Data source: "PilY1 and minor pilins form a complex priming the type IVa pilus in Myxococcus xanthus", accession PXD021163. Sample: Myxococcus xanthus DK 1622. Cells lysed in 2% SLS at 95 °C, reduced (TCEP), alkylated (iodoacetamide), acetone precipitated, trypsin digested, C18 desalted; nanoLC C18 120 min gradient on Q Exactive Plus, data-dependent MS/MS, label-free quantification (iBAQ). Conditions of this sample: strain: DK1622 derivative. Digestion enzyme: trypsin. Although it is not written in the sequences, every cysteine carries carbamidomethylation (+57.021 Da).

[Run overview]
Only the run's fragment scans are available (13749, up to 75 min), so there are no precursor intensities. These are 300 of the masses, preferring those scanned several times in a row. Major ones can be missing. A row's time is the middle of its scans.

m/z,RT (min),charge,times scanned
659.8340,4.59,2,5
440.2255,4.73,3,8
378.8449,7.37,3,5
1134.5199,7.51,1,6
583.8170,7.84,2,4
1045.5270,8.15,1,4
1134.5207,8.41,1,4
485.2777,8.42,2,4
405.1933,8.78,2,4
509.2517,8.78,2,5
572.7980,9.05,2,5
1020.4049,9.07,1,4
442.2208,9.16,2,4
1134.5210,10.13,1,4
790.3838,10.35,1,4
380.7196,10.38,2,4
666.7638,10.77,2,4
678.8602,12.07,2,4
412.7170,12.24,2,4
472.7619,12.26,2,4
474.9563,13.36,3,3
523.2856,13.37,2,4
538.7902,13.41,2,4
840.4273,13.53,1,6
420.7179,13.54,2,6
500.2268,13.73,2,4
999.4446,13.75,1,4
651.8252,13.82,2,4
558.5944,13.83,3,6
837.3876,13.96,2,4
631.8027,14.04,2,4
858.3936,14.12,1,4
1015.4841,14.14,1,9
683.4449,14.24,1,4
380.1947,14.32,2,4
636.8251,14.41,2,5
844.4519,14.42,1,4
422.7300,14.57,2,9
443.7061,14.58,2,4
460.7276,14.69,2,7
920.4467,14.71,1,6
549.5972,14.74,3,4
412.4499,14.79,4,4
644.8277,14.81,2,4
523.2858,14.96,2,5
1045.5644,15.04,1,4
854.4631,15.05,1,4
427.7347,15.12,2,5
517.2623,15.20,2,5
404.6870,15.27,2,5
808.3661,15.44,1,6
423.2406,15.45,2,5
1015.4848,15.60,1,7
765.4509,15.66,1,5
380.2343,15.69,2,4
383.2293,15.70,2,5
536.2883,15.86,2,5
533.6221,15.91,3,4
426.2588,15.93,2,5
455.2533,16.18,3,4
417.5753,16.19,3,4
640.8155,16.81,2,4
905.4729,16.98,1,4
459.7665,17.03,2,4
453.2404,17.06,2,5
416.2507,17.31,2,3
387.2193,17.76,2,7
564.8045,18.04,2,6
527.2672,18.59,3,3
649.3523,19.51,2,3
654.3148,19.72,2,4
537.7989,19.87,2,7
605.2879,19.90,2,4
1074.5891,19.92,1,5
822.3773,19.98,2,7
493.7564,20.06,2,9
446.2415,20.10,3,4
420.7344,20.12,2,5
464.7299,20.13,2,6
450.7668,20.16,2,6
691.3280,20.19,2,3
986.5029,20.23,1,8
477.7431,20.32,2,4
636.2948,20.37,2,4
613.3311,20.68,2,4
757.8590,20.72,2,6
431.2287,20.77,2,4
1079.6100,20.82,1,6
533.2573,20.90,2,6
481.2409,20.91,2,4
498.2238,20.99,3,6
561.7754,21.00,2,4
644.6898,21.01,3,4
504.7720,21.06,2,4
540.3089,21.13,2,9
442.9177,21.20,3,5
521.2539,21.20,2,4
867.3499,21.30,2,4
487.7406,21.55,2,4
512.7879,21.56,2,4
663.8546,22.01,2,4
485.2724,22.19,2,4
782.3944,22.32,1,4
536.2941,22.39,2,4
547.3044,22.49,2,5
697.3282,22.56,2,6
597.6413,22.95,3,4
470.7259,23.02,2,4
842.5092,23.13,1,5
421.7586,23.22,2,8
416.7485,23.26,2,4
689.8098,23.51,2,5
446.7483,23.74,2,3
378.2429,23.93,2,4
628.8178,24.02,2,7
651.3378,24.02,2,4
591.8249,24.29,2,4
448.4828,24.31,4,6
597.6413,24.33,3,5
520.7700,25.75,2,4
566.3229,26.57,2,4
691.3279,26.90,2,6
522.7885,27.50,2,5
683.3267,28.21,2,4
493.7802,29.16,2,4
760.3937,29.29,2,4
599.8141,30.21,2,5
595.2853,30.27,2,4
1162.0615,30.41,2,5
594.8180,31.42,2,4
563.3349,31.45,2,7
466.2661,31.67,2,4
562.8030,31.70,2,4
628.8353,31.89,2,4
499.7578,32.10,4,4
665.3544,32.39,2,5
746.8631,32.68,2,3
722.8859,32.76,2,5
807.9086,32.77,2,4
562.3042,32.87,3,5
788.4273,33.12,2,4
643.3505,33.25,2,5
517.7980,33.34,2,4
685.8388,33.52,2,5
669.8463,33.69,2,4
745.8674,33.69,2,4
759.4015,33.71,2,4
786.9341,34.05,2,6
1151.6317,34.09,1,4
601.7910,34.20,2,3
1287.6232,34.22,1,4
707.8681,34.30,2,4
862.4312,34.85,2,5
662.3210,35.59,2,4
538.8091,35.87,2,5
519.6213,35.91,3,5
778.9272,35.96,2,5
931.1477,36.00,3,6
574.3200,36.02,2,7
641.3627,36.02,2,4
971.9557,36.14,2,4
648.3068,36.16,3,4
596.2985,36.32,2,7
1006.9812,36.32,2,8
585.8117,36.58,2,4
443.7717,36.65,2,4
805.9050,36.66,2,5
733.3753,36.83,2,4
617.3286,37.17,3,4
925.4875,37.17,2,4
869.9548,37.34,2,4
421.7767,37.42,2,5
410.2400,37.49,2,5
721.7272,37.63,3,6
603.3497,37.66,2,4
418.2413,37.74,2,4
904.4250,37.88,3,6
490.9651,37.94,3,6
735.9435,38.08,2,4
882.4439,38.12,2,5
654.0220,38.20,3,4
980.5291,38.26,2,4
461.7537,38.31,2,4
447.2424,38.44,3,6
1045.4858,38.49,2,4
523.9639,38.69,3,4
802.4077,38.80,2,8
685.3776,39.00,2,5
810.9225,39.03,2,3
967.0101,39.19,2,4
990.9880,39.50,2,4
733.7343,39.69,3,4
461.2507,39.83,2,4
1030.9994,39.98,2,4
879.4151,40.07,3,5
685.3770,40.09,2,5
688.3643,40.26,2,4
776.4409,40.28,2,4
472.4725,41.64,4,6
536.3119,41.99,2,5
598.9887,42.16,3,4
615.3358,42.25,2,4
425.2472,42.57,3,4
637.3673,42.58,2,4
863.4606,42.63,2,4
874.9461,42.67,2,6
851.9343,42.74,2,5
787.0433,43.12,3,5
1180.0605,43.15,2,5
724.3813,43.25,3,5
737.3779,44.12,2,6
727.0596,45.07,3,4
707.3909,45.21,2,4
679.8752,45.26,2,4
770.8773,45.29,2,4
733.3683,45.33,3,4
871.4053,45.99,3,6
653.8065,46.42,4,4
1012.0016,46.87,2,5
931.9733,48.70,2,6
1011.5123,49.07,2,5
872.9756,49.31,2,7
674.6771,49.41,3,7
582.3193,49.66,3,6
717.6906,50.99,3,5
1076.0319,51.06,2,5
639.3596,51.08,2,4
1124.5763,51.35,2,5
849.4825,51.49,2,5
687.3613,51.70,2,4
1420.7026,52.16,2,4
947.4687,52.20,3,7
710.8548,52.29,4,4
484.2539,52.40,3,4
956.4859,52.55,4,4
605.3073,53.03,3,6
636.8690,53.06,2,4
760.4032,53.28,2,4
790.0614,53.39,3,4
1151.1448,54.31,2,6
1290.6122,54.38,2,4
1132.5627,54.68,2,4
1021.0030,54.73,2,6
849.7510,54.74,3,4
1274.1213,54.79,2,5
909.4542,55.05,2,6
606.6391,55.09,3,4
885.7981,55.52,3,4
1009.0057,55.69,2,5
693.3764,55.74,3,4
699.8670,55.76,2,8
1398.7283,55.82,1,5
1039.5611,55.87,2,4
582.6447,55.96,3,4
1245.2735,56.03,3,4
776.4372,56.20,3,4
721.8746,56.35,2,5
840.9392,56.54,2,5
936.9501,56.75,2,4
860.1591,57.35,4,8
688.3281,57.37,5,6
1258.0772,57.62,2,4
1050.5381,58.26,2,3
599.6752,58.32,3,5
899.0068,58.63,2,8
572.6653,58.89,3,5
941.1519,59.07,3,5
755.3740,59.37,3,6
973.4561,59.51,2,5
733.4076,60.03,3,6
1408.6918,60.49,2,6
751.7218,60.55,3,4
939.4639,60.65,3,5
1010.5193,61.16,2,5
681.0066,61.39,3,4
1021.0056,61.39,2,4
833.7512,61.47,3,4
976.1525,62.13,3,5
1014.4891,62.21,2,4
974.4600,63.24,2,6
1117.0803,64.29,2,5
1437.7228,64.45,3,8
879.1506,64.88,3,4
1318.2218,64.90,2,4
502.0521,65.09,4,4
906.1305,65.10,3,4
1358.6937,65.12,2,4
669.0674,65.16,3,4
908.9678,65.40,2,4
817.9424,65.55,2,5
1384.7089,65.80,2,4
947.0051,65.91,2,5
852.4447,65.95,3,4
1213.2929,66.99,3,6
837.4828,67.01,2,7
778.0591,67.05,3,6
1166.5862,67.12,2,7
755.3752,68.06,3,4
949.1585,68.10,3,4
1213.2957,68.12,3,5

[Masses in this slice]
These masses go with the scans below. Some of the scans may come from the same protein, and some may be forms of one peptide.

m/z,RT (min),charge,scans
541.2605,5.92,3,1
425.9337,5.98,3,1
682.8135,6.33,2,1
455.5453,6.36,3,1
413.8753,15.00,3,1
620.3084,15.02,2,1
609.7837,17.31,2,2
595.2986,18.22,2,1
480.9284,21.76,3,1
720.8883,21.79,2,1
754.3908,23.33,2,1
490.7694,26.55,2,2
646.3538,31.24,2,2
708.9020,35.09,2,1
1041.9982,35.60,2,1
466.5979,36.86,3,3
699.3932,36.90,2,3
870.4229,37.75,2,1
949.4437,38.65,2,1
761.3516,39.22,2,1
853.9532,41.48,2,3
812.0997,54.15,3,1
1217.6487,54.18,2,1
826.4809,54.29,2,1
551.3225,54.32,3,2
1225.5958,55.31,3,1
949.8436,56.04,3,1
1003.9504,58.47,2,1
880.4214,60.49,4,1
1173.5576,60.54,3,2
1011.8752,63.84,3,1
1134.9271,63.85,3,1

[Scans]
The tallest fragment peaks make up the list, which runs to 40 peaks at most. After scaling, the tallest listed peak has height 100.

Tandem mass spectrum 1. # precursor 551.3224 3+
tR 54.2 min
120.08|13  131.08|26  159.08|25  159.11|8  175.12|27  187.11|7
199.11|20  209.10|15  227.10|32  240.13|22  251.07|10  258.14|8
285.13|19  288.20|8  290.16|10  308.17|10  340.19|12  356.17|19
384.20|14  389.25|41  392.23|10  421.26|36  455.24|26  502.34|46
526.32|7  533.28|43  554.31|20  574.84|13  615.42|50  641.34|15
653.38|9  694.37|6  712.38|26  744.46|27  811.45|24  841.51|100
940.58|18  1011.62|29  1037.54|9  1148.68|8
Peak identities: 175.12 -> y1, 288.20 -> y2, 389.25 -> y3, 502.34 -> y4, 615.42 -> y5, 744.46 -> y6, 841.51 -> y7, 421.26 -> y7++, 940.58 -> y8, 1011.62 -> y9, 1148.68 -> y10, 574.84 -> y10++, 159.08 -> b2, 258.14 -> b3, 641.34 -> b6, 712.38 -> b7, 811.45 -> b8, 1037.54 -> b10, 240.13 -> b3-H2O, 694.37 -> b7-H2O, 131.08 -> a2, 159.11 -> internal-SV-CO, 187.11 -> internal-SV, 199.11 -> internal-PE-CO, 209.10 -> internal-HA, 227.10 -> internal-PE, 285.13 -> internal-FH, 308.17 -> internal-HAV, 340.19 -> internal-PEL, 356.17 -> internal-FHA, 384.20 -> internal-VFH, 455.24 -> internal-VFHA, 120.08 -> imm. F
First choice: ASVVFHAVPELLTLR
Estimated probability: 0.99

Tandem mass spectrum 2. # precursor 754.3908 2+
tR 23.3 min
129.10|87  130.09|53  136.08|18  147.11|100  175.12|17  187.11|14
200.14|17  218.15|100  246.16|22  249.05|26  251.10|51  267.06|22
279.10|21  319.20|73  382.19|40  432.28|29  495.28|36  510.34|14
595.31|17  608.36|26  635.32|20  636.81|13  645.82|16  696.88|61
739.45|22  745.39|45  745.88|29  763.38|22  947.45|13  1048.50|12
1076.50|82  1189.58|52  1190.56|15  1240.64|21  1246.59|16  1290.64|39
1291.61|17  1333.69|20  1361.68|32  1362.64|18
Peak identities: 147.11 -> y1, 218.15 -> y2, 319.20 -> y3, 432.28 -> y4, 696.88 -> y12++, 279.10 -> b2, 635.32 -> b5, 763.38 -> b6, 382.19 -> b6++, 947.45 -> b8, 1076.50 -> b9, 1189.58 -> b10, 1290.64 -> b11, 645.82 -> b11++, 1361.68 -> b12, 129.10 -> y1-H2O, 130.09 -> y1-NH3, 200.14 -> y2-H2O, 636.81 -> b11-H2O++, 251.10 -> a2, 1048.50 -> a9, 745.88 -> precursor-NH3++, 136.08 -> imm. Y
First choice: DYSLRQPSELTAK
Estimated probability: 0.99

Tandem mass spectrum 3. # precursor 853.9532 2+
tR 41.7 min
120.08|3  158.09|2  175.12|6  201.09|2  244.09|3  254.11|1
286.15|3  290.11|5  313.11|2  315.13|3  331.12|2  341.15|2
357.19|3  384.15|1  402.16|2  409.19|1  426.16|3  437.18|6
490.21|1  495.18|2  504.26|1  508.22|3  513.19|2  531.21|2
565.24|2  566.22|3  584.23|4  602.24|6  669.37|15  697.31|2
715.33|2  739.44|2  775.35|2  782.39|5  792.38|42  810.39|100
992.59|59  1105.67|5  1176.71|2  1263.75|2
Peak identities: 175.12 -> y1, 669.37 -> y7, 992.59 -> y10, 1105.67 -> y11, 1176.71 -> y12, 1263.75 -> y13, 201.09 -> b2, 531.21 -> b6, 602.24 -> b7, 715.33 -> b8, 158.09 -> y1-NH3, 254.11 -> b3-H2O, 426.16 -> b5-H2O, 513.19 -> b6-H2O, 584.23 -> b7-H2O, 697.31 -> b8-H2O, 244.09 -> internal-AGD, 315.13 -> internal-AAGD, 331.12 -> internal-AGDS
First choice: EAAGDSAIPLIPATGAPR
Estimated probability: 0.90

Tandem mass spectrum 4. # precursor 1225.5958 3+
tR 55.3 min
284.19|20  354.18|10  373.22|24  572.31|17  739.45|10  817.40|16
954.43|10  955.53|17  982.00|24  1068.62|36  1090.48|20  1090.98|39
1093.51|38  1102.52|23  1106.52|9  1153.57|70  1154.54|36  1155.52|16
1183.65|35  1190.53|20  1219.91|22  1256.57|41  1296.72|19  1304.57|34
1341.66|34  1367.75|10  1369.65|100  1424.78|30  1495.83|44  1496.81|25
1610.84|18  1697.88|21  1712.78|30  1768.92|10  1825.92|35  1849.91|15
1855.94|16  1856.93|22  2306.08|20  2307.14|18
Peak identities: 373.22 -> y3, 572.31 -> y5, 955.53 -> y9, 1068.62 -> y10, 1183.65 -> y11, 1296.72 -> y12, 1367.75 -> y13, 1424.78 -> y14, 1495.83 -> y15, 1610.84 -> y16, 1697.88 -> y17, 1768.92 -> y18, 1825.92 -> y19, 982.00 -> y20++, 2306.08 -> y23, 1153.57 -> y23++, 817.40 -> b7, 1093.51 -> b9, 1256.57 -> b10, 1369.65 -> b11, 1712.78 -> b14, 1090.48 -> b19++, 1341.66 -> a11, 1219.91 -> precursor-NH3+++, 1090.98 -> b19++ isotope
First choice: RNAEQAFFEYIPMDHGASDAGAIDINAVVAQPTR
Estimated probability: 0.99

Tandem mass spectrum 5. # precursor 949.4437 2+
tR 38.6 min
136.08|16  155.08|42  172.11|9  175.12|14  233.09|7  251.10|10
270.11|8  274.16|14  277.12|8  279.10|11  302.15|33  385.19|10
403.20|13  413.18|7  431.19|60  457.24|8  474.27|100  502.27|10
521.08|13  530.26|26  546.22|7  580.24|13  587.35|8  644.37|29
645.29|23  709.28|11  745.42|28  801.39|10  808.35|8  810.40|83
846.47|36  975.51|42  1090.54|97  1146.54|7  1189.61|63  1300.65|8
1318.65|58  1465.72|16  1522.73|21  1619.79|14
Peak identities: 175.12 -> y1, 474.27 -> y4, 587.35 -> y5, 644.37 -> y6, 745.42 -> y7, 846.47 -> y8, 975.51 -> y9, 1090.54 -> y10, 1189.61 -> y11, 1318.65 -> y12, 1465.72 -> y13, 1522.73 -> y14, 1619.79 -> y15, 810.40 -> y15++, 279.10 -> b2, 580.24 -> b5, 709.28 -> b6, 808.35 -> b7, 457.24 -> y4-NH3, 1300.65 -> y12-H2O, 801.39 -> y15-H2O++, 251.10 -> a2, 155.08 -> internal-PG, 270.11 -> internal-DPG, 277.12 -> internal-FE, 302.15 -> internal-PGF, 431.19 -> internal-PGFE, 530.26 -> internal-PGFEV, 645.29 -> internal-PGFEVD, 136.08 -> imm. Y
First choice: YDPGFEVDETTGLPTTR
Estimated probability: 0.99

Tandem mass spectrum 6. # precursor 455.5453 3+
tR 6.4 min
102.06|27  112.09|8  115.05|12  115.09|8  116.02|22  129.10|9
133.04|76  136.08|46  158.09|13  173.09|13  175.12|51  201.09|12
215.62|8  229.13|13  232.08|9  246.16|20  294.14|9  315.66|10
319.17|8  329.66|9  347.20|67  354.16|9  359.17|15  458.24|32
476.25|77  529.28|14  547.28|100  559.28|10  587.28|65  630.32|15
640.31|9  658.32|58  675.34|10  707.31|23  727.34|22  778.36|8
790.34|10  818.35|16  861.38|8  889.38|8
Peak identities: 175.12 -> y1, 246.16 -> y2, 347.20 -> y3, 476.25 -> y4, 547.28 -> y5, 707.31 -> y6, 354.16 -> y6++, 778.36 -> y7, 359.17 -> b3, 458.24 -> b4, 587.28 -> b5, 294.14 -> b5++, 658.32 -> b6, 329.66 -> b6++, 818.35 -> b7, 889.38 -> b8, 158.09 -> y1-NH3, 229.13 -> y2-NH3, 529.28 -> y5-H2O, 640.31 -> b6-H2O, 559.28 -> a5, 630.32 -> a6, 173.09 -> internal-TA, 201.09 -> internal-EA, 232.08 -> internal-AC, 102.06 -> imm. E, 112.09 -> imm. R-NH3, 133.04 -> imm. C(cam)
First choice: SDRVEACAETAR
Estimated probability: 0.99

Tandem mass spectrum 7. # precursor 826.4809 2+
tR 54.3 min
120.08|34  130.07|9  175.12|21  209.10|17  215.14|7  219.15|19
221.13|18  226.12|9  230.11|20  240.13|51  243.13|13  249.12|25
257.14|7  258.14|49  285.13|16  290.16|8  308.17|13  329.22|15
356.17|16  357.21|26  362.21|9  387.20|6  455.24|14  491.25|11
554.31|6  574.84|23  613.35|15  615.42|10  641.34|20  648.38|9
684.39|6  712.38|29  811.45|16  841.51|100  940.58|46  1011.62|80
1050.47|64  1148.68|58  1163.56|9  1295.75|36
Same neutral mass as scan 1, at another charge and at about the same time. Shared peaks include that scan's b8, y1, y5, y7, y8, y9, y10 and y10++.
Peak identities: 175.12 -> y1, 615.42 -> y5, 841.51 -> y7, 940.58 -> y8, 1011.62 -> y9, 1148.68 -> y10, 574.84 -> y10++, 1295.75 -> y11, 648.38 -> y11++, 258.14 -> b3, 357.21 -> b4, 641.34 -> b6, 712.38 -> b7, 811.45 -> b8, 240.13 -> b3-H2O, 329.22 -> a4, 613.35 -> a6, 684.39 -> a7, 209.10 -> internal-HA, 215.14 -> internal-LT, 243.13 -> internal-EL, 257.14 -> internal-FH-CO, 285.13 -> internal-FH, 308.17 -> internal-HAV, 356.17 -> internal-FHA, 455.24 -> internal-VFHA, 120.08 -> imm. F
First choice: ASVVFHAVPELLTLR
Estimated probability: 0.99

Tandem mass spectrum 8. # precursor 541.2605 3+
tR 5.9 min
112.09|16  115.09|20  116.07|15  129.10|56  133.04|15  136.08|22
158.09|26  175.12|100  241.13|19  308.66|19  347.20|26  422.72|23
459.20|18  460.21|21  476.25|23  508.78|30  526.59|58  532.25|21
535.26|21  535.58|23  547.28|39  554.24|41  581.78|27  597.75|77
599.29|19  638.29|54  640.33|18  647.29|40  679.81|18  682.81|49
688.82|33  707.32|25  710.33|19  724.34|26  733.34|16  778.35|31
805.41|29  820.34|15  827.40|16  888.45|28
Compared with scan 6, the neutral mass is about 257.15 Da heavier. The peaks in common include that scan's y1, y3, y4, y5, y6 and y7. Moved by the same mass, divided by the ion's charge: scan 6's b5++ to 422.72 (b7++ here).
Peak identities: 175.12 -> y1, 347.20 -> y3, 476.25 -> y4, 547.28 -> y5, 707.32 -> y6, 778.35 -> y7, 581.78 -> y10++, 682.81 -> y12++, 460.21 -> b4, 308.66 -> b5++, 422.72 -> b7++, 638.29 -> b11++, 688.82 -> b12++, 724.34 -> b13++, 158.09 -> y1-NH3, 241.13 -> b2-NH3, 599.29 -> b5-NH3, 827.40 -> b7-NH3, 679.81 -> b12-H2O++, 535.26 -> precursor-H2O+++, 535.58 -> precursor-NH3+++, 112.09 -> imm. R-NH3, 133.04 -> imm. C(cam)
First choice: TRSDRVEACAETAR
Estimated probability: 0.99

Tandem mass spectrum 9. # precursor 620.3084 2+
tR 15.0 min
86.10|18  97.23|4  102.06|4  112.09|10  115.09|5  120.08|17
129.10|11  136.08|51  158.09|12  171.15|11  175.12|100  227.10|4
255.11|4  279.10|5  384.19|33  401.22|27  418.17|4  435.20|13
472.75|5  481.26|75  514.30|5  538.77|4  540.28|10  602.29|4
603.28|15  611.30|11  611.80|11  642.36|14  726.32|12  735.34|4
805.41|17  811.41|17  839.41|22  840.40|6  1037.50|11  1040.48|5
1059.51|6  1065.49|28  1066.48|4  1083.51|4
Peak identities: 175.12 -> y1, 401.22 -> y3, 514.30 -> y4, 642.36 -> y5, 805.41 -> y6, 481.26 -> y7++, 538.77 -> y8++, 279.10 -> b2, 435.20 -> b3, 726.32 -> b5, 839.41 -> b6, 1065.49 -> b8, 158.09 -> y1-NH3, 384.19 -> y3-NH3, 472.75 -> y7-NH3++, 1059.51 -> y8-NH3, 418.17 -> b3-NH3, 811.41 -> a6, 1037.50 -> a8, 611.30 -> precursor-H2O++, 611.80 -> precursor-NH3++, 227.10 -> internal-PE, 86.10 -> imm. L/I, 102.06 -> imm. E, 112.09 -> imm. R-NH3, 136.08 -> imm. Y
First choice: YDRYQIPER
Estimated probability: 0.99

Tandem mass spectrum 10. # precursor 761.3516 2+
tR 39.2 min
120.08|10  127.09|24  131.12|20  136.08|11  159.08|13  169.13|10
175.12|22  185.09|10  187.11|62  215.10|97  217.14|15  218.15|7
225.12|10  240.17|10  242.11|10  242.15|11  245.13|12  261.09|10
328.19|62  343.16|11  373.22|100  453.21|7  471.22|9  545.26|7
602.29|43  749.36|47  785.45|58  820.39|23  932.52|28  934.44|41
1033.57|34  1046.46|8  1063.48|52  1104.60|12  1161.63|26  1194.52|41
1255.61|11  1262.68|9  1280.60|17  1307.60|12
Peak identities: 175.12 -> y1, 373.22 -> y3, 602.29 -> y6, 749.36 -> y7, 820.39 -> y8, 934.44 -> y9, 1063.48 -> y10, 1194.52 -> y11, 1307.60 -> y12, 215.10 -> b2, 328.19 -> b3, 471.22 -> y4-NH3, 1046.46 -> y10-NH3, 187.11 -> a2, 217.14 -> internal-LM-CO, 245.13 -> internal-LM, 261.09 -> internal-ME, 120.08 -> imm. F
First choice: DVLMENAFGGDPTR
Estimated probability: 0.99
Probably mixed in: TGTTGATFPEALTVR (2+), giving 159.08 -> b2, 785.45 -> y7, 932.52 -> y8, 1033.57 -> y9, 1104.60 -> y10, 1161.63 -> y11, 1262.68 -> y12

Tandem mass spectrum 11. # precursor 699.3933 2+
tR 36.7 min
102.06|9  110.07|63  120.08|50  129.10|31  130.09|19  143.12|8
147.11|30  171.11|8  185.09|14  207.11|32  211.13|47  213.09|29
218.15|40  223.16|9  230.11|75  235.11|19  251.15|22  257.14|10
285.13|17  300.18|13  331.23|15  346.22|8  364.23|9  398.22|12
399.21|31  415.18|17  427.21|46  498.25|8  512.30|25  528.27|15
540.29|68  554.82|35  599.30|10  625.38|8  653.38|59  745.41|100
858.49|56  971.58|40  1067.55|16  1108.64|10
Peak identities: 147.11 -> y1, 218.15 -> y2, 331.23 -> y3, 745.41 -> y7, 858.49 -> y8, 971.58 -> y9, 1108.64 -> y10, 554.82 -> y10++, 427.21 -> b4, 540.29 -> b5, 653.38 -> b6, 1067.55 -> b10, 129.10 -> y1-H2O, 130.09 -> y1-NH3, 399.21 -> a4, 512.30 -> a5, 625.38 -> a6, 185.09 -> internal-PS, 223.16 -> internal-HL-CO, 251.15 -> internal-HL, 257.14 -> internal-FH-CO, 285.13 -> internal-FH, 364.23 -> internal-HLI, 398.22 -> internal-FHL, 415.18 -> internal-PSTE, 528.27 -> internal-PSTEI, 599.30 -> internal-PSTEIA, 102.06 -> imm. E, 110.07 -> imm. H, 120.08 -> imm. F
First choice: AAFHLIPSTEIAK
Estimated probability: 0.99

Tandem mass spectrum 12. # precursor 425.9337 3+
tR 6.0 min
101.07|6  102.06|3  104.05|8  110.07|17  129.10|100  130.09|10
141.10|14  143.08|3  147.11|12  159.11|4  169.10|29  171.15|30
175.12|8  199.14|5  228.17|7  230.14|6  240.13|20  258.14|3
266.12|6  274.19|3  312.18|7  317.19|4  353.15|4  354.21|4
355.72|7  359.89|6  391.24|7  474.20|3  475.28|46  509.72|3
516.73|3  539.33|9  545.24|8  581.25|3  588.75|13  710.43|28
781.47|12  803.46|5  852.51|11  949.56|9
Peak identities: 147.11 -> y1, 710.43 -> y7, 355.72 -> y7++, 781.47 -> y8, 391.24 -> y8++, 852.51 -> y9, 949.56 -> y10, 475.28 -> y10++, 317.19 -> y10+++, 539.33 -> y11++, 359.89 -> y11+++, 199.14 -> b2, 129.10 -> y1-H2O, 130.09 -> y1-NH3, 171.15 -> a2, 240.13 -> internal-PAA
First choice: VVKPAAPARPAAK
Estimated probability: 0.99

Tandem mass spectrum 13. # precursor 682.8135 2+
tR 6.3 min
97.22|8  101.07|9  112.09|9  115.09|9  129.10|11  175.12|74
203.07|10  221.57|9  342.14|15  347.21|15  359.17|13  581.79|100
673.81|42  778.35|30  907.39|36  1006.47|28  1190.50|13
Same neutral mass as scan 6, at another charge and at about the same time. Shared peaks include scan 6's b3, y1, y3 and y7.
Peak identities: 175.12 -> y1, 347.21 -> y3, 778.35 -> y7, 907.39 -> y8, 581.79 -> y10++, 203.07 -> b2, 359.17 -> b3, 342.14 -> b3-NH3, 673.81 -> precursor-H2O++, 112.09 -> imm. R-NH3
First choice: SDRVEACAETAR
Estimated probability: 0.99

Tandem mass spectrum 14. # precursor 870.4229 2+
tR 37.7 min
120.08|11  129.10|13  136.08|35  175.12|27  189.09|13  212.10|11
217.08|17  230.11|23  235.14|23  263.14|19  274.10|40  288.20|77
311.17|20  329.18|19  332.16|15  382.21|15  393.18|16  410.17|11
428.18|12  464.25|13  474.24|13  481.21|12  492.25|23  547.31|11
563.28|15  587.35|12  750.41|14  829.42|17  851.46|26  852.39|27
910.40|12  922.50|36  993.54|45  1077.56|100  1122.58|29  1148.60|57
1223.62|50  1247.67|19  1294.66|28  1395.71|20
Peak identities: 175.12 -> y1, 288.20 -> y2, 587.35 -> y5, 750.41 -> y6, 851.46 -> y7, 922.50 -> y8, 993.54 -> y9, 1122.58 -> y10, 1223.62 -> y11, 1294.66 -> y12, 1395.71 -> y13, 217.08 -> b2, 274.10 -> b3, 428.18 -> b5-H2O, 189.09 -> a2, 212.10 -> internal-GAT-H2O, 230.11 -> internal-GAT, 136.08 -> imm. Y
First choice: SEGATATEAATYAIDIR
Estimated probability: 0.99
Probably mixed in: VYSAAVAPGTQFTGELK (2+), giving 263.14 -> b2, 492.25 -> b5, 547.31 -> y5, 1077.56 -> y10, 1148.60 -> y11, 1247.67 -> y12

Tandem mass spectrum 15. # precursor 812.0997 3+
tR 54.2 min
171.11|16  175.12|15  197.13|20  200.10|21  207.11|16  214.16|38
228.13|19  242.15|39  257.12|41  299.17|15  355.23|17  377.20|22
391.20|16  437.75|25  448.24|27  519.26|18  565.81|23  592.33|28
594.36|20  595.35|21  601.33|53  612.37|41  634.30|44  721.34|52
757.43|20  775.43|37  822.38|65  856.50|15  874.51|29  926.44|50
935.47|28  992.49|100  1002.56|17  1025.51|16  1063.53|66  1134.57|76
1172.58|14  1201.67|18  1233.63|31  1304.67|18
Peak identities: 377.20 -> y3, 448.24 -> y4, 634.30 -> y6, 721.34 -> y7, 822.38 -> y8, 935.47 -> y9, 992.49 -> y10, 1063.53 -> y11, 1134.57 -> y12, 1233.63 -> y13, 1304.67 -> y14, 242.15 -> b2, 355.23 -> b3, 612.37 -> b6, 775.43 -> b7, 874.51 -> b8, 1002.56 -> b9, 1201.67 -> b11, 594.36 -> b6-H2O, 757.43 -> b7-H2O, 856.50 -> b8-H2O, 214.16 -> a2, 171.11 -> internal-AV, 200.10 -> internal-QA, 228.13 -> internal-VQ, 257.12 -> internal-QQ, 299.17 -> internal-QAV, 391.20 -> internal-YVQ, 519.26 -> internal-YVQQ
First choice: QILTGVYVQQAVAAGLTSGEATEK
Estimated probability: 0.99

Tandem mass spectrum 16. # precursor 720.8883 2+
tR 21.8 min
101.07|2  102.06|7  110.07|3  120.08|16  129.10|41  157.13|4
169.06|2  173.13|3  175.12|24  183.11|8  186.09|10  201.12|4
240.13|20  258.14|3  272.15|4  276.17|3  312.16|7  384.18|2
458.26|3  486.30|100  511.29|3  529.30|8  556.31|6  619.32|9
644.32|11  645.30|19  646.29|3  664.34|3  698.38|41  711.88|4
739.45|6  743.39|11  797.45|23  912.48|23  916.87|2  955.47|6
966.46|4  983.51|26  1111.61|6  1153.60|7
Peak identities: 175.12 -> y1, 486.30 -> y4, 698.38 -> y6, 797.45 -> y7, 912.48 -> y8, 983.51 -> y9, 1111.61 -> y10, 556.31 -> y10++, 201.12 -> b2, 458.26 -> b4, 529.30 -> b5, 644.32 -> b6, 743.39 -> b7, 955.47 -> b9, 183.11 -> b2-H2O, 312.16 -> b3-H2O, 511.29 -> b5-H2O, 173.13 -> a2, 711.88 -> precursor-H2O++, 240.13 -> internal-EK-H2O, 258.14 -> internal-EK, 102.06 -> imm. E
First choice: LSEKADVPDPTLR
Estimated probability: 0.99

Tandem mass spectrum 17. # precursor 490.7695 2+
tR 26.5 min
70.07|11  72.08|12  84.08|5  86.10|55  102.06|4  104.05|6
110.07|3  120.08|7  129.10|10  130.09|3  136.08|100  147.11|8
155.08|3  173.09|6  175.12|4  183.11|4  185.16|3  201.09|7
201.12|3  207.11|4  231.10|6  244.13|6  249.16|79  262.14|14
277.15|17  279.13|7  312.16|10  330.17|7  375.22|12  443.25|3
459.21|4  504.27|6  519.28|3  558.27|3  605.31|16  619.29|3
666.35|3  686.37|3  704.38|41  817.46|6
Peak identities: 147.11 -> y1, 262.14 -> y2, 375.22 -> y3, 504.27 -> y4, 605.31 -> y5, 704.38 -> y6, 817.46 -> y7, 277.15 -> b2, 129.10 -> y1-H2O, 130.09 -> y1-NH3, 244.13 -> y2-H2O, 686.37 -> y6-H2O, 249.16 -> a2, 183.11 -> internal-VT-H2O, 201.12 -> internal-VT, 231.10 -> internal-TE, 312.16 -> internal-VTE-H2O, 330.17 -> internal-VTE, 443.25 -> internal-IVTE, 459.21 -> internal-TELD, 72.08 -> imm. V, 84.08 -> imm. K-NH3, 86.10 -> imm. L/I, 102.06 -> imm. E, 136.08 -> imm. Y
First choice: YIVTELDK
Estimated probability: 0.99

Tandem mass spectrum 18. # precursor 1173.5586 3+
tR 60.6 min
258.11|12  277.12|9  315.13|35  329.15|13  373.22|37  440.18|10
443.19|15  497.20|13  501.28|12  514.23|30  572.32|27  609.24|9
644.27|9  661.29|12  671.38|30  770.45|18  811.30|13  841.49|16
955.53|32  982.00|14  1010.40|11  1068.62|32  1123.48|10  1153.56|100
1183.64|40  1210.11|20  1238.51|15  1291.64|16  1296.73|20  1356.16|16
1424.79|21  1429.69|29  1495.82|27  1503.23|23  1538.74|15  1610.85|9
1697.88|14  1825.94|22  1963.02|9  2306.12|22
Compared with scan 4, this peptide measures about 156.11 Da lighter. Shared peaks include scan 4's y14, y15, y16, y17, y19, y20++, y23 and y23++. Moved by the same mass: that scan's b7 to 661.29 (b6 here).
Peak identities: 373.22 -> y3, 501.28 -> y4, 572.32 -> y5, 671.38 -> y6, 770.45 -> y7, 841.49 -> y8, 955.53 -> y9, 1068.62 -> y10, 1183.64 -> y11, 1296.73 -> y12, 1424.79 -> y14, 1495.82 -> y15, 1610.85 -> y16, 1697.88 -> y17, 1825.94 -> y19, 1963.02 -> y20, 982.00 -> y20++, 2306.12 -> y23, 1153.56 -> y23++, 1210.11 -> y24++, 1291.64 -> y25++, 1356.16 -> y26++, 1429.69 -> y27++, 1503.23 -> y28++, 1538.74 -> y29++, 315.13 -> b3, 443.19 -> b4, 514.23 -> b5, 661.29 -> b6, 497.20 -> b5-NH3, 644.27 -> b6-NH3, 258.11 -> internal-EQ, 277.12 -> internal-FE, 329.15 -> internal-AEQ, 440.18 -> internal-FEY, 609.24 -> internal-PMDHGA
First choice: NAEQAFFEYIPMDHGASDAGAIDINAVVAQPTR
Estimated probability: 0.99

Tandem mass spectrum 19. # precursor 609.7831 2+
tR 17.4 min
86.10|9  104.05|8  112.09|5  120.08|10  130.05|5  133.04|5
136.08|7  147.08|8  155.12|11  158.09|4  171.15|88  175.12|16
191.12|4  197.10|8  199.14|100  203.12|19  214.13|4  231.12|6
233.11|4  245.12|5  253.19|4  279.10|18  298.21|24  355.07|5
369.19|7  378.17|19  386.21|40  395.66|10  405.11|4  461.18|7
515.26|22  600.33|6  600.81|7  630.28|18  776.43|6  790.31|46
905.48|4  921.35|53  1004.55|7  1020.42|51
Peak identities: 175.12 -> y1, 386.21 -> y4, 515.26 -> y5, 630.28 -> y6, 790.31 -> y7, 395.66 -> y7++, 921.35 -> y8, 461.18 -> y8++, 1020.42 -> y9, 199.14 -> b2, 298.21 -> b3, 158.09 -> y1-NH3, 214.13 -> y2-H2O, 369.19 -> y4-NH3, 171.15 -> a2, 203.12 -> internal-VM-CO, 231.12 -> internal-VM, 405.11 -> internal-CDE, 104.05 -> imm. M, 112.09 -> imm. R-NH3, 133.04 -> imm. C(cam)
First choice: VVVMCDEPGGR
Estimated probability: 0.99

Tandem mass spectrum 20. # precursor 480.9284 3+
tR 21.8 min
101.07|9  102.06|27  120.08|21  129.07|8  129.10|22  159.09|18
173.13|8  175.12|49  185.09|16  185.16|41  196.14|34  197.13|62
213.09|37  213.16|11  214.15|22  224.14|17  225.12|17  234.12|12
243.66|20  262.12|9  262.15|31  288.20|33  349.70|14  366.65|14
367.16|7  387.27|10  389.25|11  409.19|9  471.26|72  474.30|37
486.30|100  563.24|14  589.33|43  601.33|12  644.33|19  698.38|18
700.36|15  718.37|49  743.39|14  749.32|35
Same neutral mass as scan 16, at another charge and at about the same time. Shared peaks include scan 16's b6, b7, y1, y4 and y6.
Peak identities: 175.12 -> y1, 288.20 -> y2, 389.25 -> y3, 486.30 -> y4, 243.66 -> y4++, 601.33 -> y5, 698.38 -> y6, 349.70 -> y6++, 644.33 -> b6, 743.39 -> b7, 173.13 -> a2, 102.06 -> imm. E
First choice: LSEKADVPDPTLR
Estimated probability: 0.99

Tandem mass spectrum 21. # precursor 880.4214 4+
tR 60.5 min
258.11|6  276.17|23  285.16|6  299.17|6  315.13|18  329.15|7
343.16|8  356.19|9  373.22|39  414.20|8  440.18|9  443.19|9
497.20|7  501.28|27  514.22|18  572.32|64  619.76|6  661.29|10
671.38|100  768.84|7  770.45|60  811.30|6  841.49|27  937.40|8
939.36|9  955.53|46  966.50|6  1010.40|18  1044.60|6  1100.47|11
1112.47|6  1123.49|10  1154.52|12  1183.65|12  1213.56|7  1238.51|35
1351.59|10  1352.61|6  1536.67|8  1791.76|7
Same neutral mass as scan 18, in a different charge state and at about the same time. Recurring here: scan 18's y3, y4, y5, y6, y7, y8, y9 and y11.
Peak identities: 276.17 -> y2, 373.22 -> y3, 501.28 -> y4, 572.32 -> y5, 671.38 -> y6, 770.45 -> y7, 841.49 -> y8, 955.53 -> y9, 1183.65 -> y11, 315.13 -> b3, 443.19 -> b4, 514.22 -> b5, 661.29 -> b6, 937.40 -> b8, 1100.47 -> b9, 1213.56 -> b10, 356.19 -> y3-NH3, 497.20 -> b5-NH3, 258.11 -> internal-EQ, 285.16 -> internal-NAV, 299.17 -> internal-INA, 329.15 -> internal-AEQ, 343.16 -> internal-DIN, 414.20 -> internal-DINA, 440.18 -> internal-FEY
First choice: NAEQAFFEYIPMDHGASDAGAIDINAVVAQPTR
Estimated probability: 0.99

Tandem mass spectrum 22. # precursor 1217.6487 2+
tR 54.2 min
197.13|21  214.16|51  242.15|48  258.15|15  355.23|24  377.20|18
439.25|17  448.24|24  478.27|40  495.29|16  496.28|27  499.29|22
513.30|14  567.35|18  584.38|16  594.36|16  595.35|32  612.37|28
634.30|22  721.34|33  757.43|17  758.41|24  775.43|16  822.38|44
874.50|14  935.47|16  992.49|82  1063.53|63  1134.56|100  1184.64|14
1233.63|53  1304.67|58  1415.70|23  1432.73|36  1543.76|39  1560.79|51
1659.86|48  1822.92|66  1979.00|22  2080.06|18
Same neutral mass as scan 15, in a different charge state and at about the same time. Shared peaks include scan 15's y7, y8, y9, y10, y11, y12, y13 and y14.
Peak identities: 377.20 -> y3, 448.24 -> y4, 634.30 -> y6, 721.34 -> y7, 822.38 -> y8, 935.47 -> y9, 992.49 -> y10, 1063.53 -> y11, 1134.56 -> y12, 1233.63 -> y13, 1304.67 -> y14, 1432.73 -> y15, 1560.79 -> y16, 1659.86 -> y17, 1822.92 -> y18, 1979.00 -> y20, 2080.06 -> y21, 242.15 -> b2, 355.23 -> b3, 513.30 -> b5, 612.37 -> b6, 775.43 -> b7, 874.50 -> b8, 258.15 -> y2-H2O, 1415.70 -> y15-NH3, 1543.76 -> y16-NH3, 439.25 -> b4-NH3, 495.29 -> b5-H2O, 496.28 -> b5-NH3, 594.36 -> b6-H2O, 595.35 -> b6-NH3, 757.43 -> b7-H2O, 758.41 -> b7-NH3, 1184.64 -> b11-NH3, 214.16 -> a2, 584.38 -> a6
First choice: QILTGVYVQQAVAAGLTSGEATEK
Estimated probability: 0.99

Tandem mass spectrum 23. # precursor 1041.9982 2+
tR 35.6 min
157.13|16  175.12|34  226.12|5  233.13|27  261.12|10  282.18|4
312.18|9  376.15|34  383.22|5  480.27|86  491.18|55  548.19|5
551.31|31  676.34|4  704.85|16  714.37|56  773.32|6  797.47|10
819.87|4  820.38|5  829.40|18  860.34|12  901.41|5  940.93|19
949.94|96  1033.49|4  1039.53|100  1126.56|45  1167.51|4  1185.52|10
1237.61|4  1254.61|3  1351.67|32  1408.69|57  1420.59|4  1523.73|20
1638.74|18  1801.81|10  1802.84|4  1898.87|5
Peak identities: 175.12 -> y1, 312.18 -> y2, 383.22 -> y3, 480.27 -> y4, 551.31 -> y5, 714.37 -> y6, 829.40 -> y7, 1039.53 -> y9, 1126.56 -> y10, 1351.67 -> y12, 676.34 -> y12++, 1408.69 -> y13, 704.85 -> y13++, 1523.73 -> y14, 1638.74 -> y15, 819.87 -> y15++, 1801.81 -> y16, 901.41 -> y16++, 1898.87 -> y17, 949.94 -> y17++, 282.18 -> b3, 1254.61 -> b12, 1237.61 -> y11-NH3, 940.93 -> y17-H2O++, 157.13 -> a2, 1033.49 -> precursor-NH3++, 226.12 -> internal-PQ, 233.13 -> internal-PY-CO, 261.12 -> internal-PY, 376.15 -> internal-PYD, 491.18 -> internal-PYDD, 548.19 -> internal-PYDDG
First choice: ALPYDDGPQSPLDYAPAHR
Estimated probability: 0.99

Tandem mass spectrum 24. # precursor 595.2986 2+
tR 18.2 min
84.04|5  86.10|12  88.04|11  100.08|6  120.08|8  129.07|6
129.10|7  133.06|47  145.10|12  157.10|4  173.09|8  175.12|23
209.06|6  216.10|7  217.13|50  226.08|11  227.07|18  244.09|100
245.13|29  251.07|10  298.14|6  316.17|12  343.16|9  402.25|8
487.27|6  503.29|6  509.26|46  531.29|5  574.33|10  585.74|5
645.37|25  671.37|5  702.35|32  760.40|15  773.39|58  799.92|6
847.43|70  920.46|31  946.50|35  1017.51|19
Peak identities: 175.12 -> y1, 503.29 -> y4, 574.33 -> y5, 645.37 -> y6, 760.40 -> y7, 847.43 -> y8, 946.50 -> y9, 244.09 -> b2, 343.16 -> b3, 226.08 -> b2-H2O, 227.07 -> b2-NH3, 88.04 -> a1, 216.10 -> a2, 84.04 -> imm. Q-NH3, 86.10 -> imm. L/I
First choice: DQVSDAANTLR
Estimated probability: 0.90

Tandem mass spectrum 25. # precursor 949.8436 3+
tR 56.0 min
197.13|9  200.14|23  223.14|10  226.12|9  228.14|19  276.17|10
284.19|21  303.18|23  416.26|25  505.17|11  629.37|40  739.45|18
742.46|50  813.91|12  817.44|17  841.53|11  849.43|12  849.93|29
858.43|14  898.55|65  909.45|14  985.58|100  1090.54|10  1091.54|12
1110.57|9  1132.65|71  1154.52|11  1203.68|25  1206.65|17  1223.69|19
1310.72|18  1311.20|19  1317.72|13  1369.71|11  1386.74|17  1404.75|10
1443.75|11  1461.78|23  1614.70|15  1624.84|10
Peak identities: 303.18 -> y2, 416.26 -> y3, 629.37 -> y5, 742.46 -> y6, 841.53 -> y7, 898.55 -> y8, 985.58 -> y9, 1132.65 -> y10, 1203.68 -> y11, 1317.72 -> y12, 1404.75 -> y13, 1461.78 -> y14, 1624.84 -> y15, 1310.72 -> y25++, 228.14 -> b2, 1110.57 -> b11, 1223.69 -> b12, 1386.74 -> b13, 1443.75 -> b14, 858.43 -> b17++, 1206.65 -> b12-NH3, 1369.71 -> b13-NH3, 813.91 -> b16-H2O++, 849.43 -> b17-H2O++, 849.93 -> b17-NH3++, 200.14 -> a2
First choice: QVEVIRGPGSSLYGSNAFSGVINVIQR
Estimated probability: 0.99

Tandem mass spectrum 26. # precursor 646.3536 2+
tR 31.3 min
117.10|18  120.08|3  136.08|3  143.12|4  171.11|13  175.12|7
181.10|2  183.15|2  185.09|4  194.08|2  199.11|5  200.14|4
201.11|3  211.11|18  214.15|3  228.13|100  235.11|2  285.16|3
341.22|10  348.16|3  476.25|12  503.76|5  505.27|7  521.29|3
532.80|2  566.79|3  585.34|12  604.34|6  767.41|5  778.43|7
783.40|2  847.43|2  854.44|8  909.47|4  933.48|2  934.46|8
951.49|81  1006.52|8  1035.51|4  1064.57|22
Peak identities: 175.12 -> y1, 505.27 -> y5, 604.34 -> y6, 767.41 -> y7, 854.44 -> y8, 951.49 -> y9, 476.25 -> y9++, 1064.57 -> y10, 532.80 -> y10++, 228.13 -> b2, 341.22 -> b3, 933.48 -> y9-H2O, 934.46 -> y9-NH3, 211.11 -> b2-NH3, 200.14 -> a2, 185.09 -> internal-PS, 348.16 -> internal-PSY, 136.08 -> imm. Y
First choice: VQLPSYVTASAR
Estimated probability: 0.99

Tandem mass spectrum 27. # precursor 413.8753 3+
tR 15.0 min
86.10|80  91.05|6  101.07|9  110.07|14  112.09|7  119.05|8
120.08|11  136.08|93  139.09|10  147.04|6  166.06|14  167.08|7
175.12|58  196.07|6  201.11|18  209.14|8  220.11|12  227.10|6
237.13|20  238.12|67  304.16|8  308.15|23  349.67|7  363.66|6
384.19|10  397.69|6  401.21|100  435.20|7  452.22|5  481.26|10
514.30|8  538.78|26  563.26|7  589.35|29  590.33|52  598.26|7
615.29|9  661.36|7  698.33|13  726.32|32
The same neutral mass as scan 9, in a different charge state and at about the same time. Recurring here: scan 9's b3, b5, y1, y3, y4, y7++ and y8++.
Peak identities: 175.12 -> y1, 304.16 -> y2, 401.21 -> y3, 201.11 -> y3++, 514.30 -> y4, 481.26 -> y7++, 538.78 -> y8++, 435.20 -> b3, 598.26 -> b4, 726.32 -> b5, 363.66 -> b5++, 384.19 -> y3-NH3, 698.33 -> a5, 227.10 -> internal-PE, 563.26 -> internal-DRYQ, 86.10 -> imm. L/I, 101.07 -> imm. Q, 112.09 -> imm. R-NH3, 136.08 -> imm. Y
First choice: YDRYQIPER
Estimated probability: 0.99

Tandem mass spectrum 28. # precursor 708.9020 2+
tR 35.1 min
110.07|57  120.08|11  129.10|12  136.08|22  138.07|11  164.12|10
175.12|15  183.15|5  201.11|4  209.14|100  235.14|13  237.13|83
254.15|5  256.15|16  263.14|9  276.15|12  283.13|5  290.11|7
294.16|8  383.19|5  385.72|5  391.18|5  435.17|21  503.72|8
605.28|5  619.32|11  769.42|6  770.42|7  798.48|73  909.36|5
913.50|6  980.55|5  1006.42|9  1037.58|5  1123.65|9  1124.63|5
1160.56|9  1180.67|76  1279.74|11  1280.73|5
Peak identities: 175.12 -> y1, 798.48 -> y7, 913.50 -> y8, 1123.65 -> y10, 1180.67 -> y11, 1279.74 -> y12, 237.13 -> b2, 294.16 -> b3, 619.32 -> b6, 276.15 -> b3-H2O, 209.14 -> a2, 254.15 -> internal-VGP, 383.19 -> internal-GPID, 110.07 -> imm. H
First choice: HVGPIDPQTLALR
Estimated probability: 0.99

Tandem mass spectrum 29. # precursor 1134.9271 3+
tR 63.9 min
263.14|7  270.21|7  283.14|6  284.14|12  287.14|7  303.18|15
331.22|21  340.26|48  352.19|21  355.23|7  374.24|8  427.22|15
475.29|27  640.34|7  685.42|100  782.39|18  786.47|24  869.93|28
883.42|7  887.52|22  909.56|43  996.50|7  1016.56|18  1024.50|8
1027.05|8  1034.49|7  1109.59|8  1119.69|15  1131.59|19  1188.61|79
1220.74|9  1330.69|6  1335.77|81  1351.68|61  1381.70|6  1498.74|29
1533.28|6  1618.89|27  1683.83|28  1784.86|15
Peak identities: 374.24 -> y3, 475.29 -> y4, 685.42 -> y6, 786.47 -> y7, 887.52 -> y8, 1016.56 -> y9, 1131.59 -> y10, 1188.61 -> y11, 1351.68 -> y12, 1498.74 -> y13, 1683.83 -> y15, 1784.86 -> y16, 1034.49 -> y18++, 340.26 -> b3, 909.56 -> b8, 1119.69 -> b10, 1220.74 -> b11, 1335.77 -> b12, 1618.89 -> b14, 284.14 -> internal-PW, 287.14 -> internal-TGQ, 355.23 -> internal-LLQ, 427.22 -> internal-PLTD
First choice: LLLLQDGRPLTDPWTGQFYGDETTPLTNLK
Estimated probability: 0.99

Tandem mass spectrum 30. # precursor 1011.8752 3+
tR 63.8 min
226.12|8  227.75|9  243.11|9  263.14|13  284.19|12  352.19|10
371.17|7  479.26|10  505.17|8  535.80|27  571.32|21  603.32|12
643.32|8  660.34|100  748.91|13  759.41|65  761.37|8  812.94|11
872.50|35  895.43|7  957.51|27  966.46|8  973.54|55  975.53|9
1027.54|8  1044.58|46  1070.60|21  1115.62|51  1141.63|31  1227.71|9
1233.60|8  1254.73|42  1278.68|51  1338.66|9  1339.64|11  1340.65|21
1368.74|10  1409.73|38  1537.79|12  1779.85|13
Peak identities: 603.32 -> y5, 660.34 -> y6, 759.41 -> y7, 872.50 -> y8, 973.54 -> y9, 1044.58 -> y10, 1115.62 -> y11, 1278.68 -> y12, 1409.73 -> y13, 1537.79 -> y14, 1779.85 -> y16, 957.51 -> b9, 479.26 -> b9++, 1070.60 -> b10, 535.80 -> b10++, 1141.63 -> b11, 571.32 -> b11++, 1254.73 -> b12, 1368.74 -> b13, 748.91 -> b14++, 812.94 -> b15++, 643.32 -> y6-NH3, 1027.54 -> y10-NH3, 243.11 -> internal-NQ, 371.17 -> internal-NQQ
First choice: AFRAPTLAELAINQQMYAATLVGNSNLR
Estimated probability: 0.90

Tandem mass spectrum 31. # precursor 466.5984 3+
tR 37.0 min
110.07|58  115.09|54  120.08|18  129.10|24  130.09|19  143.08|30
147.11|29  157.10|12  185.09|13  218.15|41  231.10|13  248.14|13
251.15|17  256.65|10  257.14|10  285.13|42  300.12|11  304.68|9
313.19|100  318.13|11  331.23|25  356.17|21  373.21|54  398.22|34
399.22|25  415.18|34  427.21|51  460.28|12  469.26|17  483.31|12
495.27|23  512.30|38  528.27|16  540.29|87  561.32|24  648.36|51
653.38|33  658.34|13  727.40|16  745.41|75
The same neutral mass as scan 11, in a different charge state and at about the same time. Shared peaks include that scan's b4, b5, b6, y1, y2, y3 and y7.
Peak identities: 147.11 -> y1, 218.15 -> y2, 331.23 -> y3, 460.28 -> y4, 561.32 -> y5, 648.36 -> y6, 745.41 -> y7, 373.21 -> y7++, 143.08 -> b2, 427.21 -> b4, 540.29 -> b5, 653.38 -> b6, 129.10 -> y1-H2O, 130.09 -> y1-NH3, 727.40 -> y7-H2O, 115.09 -> a2, 399.22 -> a4, 512.30 -> a5, 157.10 -> internal-PS-CO, 185.09 -> internal-PS, 231.10 -> internal-TE, 251.15 -> internal-HL, 257.14 -> internal-FH-CO, 285.13 -> internal-FH, 300.12 -> internal-STE-H2O, 318.13 -> internal-STE, 356.17 -> internal-AFH, 398.22 -> internal-FHL, 415.18 -> internal-PSTE, 469.26 -> internal-AFHL, 528.27 -> internal-PSTEI, 110.07 -> imm. H, 120.08 -> imm. F
First choice: AAFHLIPSTEIAK
Estimated probability: 0.99

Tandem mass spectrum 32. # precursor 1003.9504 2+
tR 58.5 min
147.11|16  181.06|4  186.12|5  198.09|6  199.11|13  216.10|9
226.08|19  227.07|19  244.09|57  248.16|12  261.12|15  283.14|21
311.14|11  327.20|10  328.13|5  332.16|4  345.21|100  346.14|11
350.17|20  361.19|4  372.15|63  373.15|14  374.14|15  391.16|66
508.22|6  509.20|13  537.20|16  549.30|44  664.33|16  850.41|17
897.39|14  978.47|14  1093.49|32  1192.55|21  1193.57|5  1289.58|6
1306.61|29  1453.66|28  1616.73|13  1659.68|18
Peak identities: 147.11 -> y1, 248.16 -> y2, 345.21 -> y3, 549.30 -> y5, 664.33 -> y6, 850.41 -> y7, 978.47 -> y8, 1093.49 -> y9, 1192.55 -> y10, 1306.61 -> y11, 1453.66 -> y12, 1616.73 -> y13, 244.09 -> b2, 391.16 -> b3, 327.20 -> y3-H2O, 1289.58 -> y11-NH3, 226.08 -> b2-H2O, 227.07 -> b2-NH3, 373.15 -> b3-H2O, 374.14 -> b3-NH3, 537.20 -> b4-NH3, 897.39 -> b7-NH3, 216.10 -> a2, 199.11 -> internal-PT, 283.14 -> internal-FY-CO, 311.14 -> internal-FY, 361.19 -> internal-FNV
First choice: QDFYFNVDQWDGFPTK
Estimated probability: 0.99

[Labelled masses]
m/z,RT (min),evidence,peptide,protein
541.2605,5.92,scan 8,TRSDRVEACAETAR,Uncharacterized protein (Q1DCK0)
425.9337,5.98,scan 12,VVKPAAPARPAAK,TonB dependent receptor (Q1D3P6)
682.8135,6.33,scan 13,SDRVEACAETAR,Uncharacterized protein (Q1DCK0)
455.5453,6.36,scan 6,SDRVEACAETAR,Uncharacterized protein (Q1DCK0)
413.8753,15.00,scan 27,YDRYQIPER,TonB dependent receptor (Q1D3P6)
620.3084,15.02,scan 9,YDRYQIPER,TonB dependent receptor (Q1D3P6)
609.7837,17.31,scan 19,VVVMCDEPGGR,Uncharacterized protein (Q1DCK0)
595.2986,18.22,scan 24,DQVSDAANTLR,Uncharacterized protein (Q1DCK0)
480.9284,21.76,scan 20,LSEKADVPDPTLR,Alkaline phosphatase (Q1DCH7)
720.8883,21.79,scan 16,LSEKADVPDPTLR,Alkaline phosphatase (Q1DCH7)
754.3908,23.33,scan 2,DYSLRQPSELTAK,Alkaline phosphatase (Q1DCH7)
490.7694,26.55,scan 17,YIVTELDK,Alkaline phosphatase (Q1DCH7)
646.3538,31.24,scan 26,VQLPSYVTASAR,TonB dependent receptor (Q1D3P6)
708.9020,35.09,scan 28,HVGPIDPQTLALR,dsbE
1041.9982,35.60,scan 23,ALPYDDGPQSPLDYAPAHR,TonB dependent receptor (Q1D3P6)
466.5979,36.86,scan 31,AAFHLIPSTEIAK,Alkaline phosphatase (Q1DCH7)
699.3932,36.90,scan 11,AAFHLIPSTEIAK,Alkaline phosphatase (Q1DCH7)
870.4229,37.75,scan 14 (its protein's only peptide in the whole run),SEGATATEAATYAIDIR,Lipoprotein (Q1DGB4) (rests on one peptide)
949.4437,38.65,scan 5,YDPGFEVDETTGLPTTR,TonB dependent receptor (Q1D3P6)
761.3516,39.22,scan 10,DVLMENAFGGDPTR,TonB dependent receptor (Q1D3P6)
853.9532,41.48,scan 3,EAAGDSAIPLIPATGAPR,Alkaline phosphatase (Q1DCH7)
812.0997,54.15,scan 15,QILTGVYVQQAVAAGLTSGEATEK,Alkaline phosphatase (Q1DCH7)
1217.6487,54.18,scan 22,QILTGVYVQQAVAAGLTSGEATEK,Alkaline phosphatase (Q1DCH7)
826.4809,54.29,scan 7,ASVVFHAVPELLTLR,TonB dependent receptor (Q1D3P6)
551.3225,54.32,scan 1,ASVVFHAVPELLTLR,TonB dependent receptor (Q1D3P6)
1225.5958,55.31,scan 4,RNAEQAFFEYIPMDHGASDAGAIDINAVVAQPTR,Alkaline phosphatase (Q1DCH7)
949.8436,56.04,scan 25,QVEVIRGPGSSLYGSNAFSGVINVIQR,TonB dependent receptor (Q1D3P6)
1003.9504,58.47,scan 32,QDFYFNVDQWDGFPTK,Alkaline phosphatase (Q1DCH7)
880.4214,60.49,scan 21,NAEQAFFEYIPMDHGASDAGAIDINAVVAQPTR,Alkaline phosphatase (Q1DCH7)
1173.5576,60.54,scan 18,NAEQAFFEYIPMDHGASDAGAIDINAVVAQPTR,Alkaline phosphatase (Q1DCH7)
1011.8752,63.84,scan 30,AFRAPTLAELAINQQMYAATLVGNSNLR,TonB dependent receptor (Q1D3P6)
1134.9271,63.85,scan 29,LLLLQDGRPLTDPWTGQFYGDETTPLTNLK,TonB dependent receptor (Q1D3P6)

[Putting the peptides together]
- Scans 1, 5, 7, 9, 10, 12, 23, 25, 26, 27, 29 and 30: 10 peptides of TonB dependent receptor (MXAN_4559, Q1D3P6). These scans cover residues 122-134, 352-408, 561-574, 649-657, 670-684, 690-717, 801-819 and 845-873 of its 917 residues.
- Scans 2, 3, 4, 11, 15, 16, 17, 18, 20, 21, 22, 31 and 32: 9 peptides of Alkaline phosphatase (MXAN_1389, Q1DCH7). These scans cover residues 308-341, 419-442, 468-485, 565-593, 662-669 and 700-725 of its 741 residues.
- Scans 6, 8, 13, 19 and 24: 4 peptides of Uncharacterized protein (MXAN_1366, Q1DCK0). These scans cover residues 44-57, 122-132 and 143-153 of its 165 residues.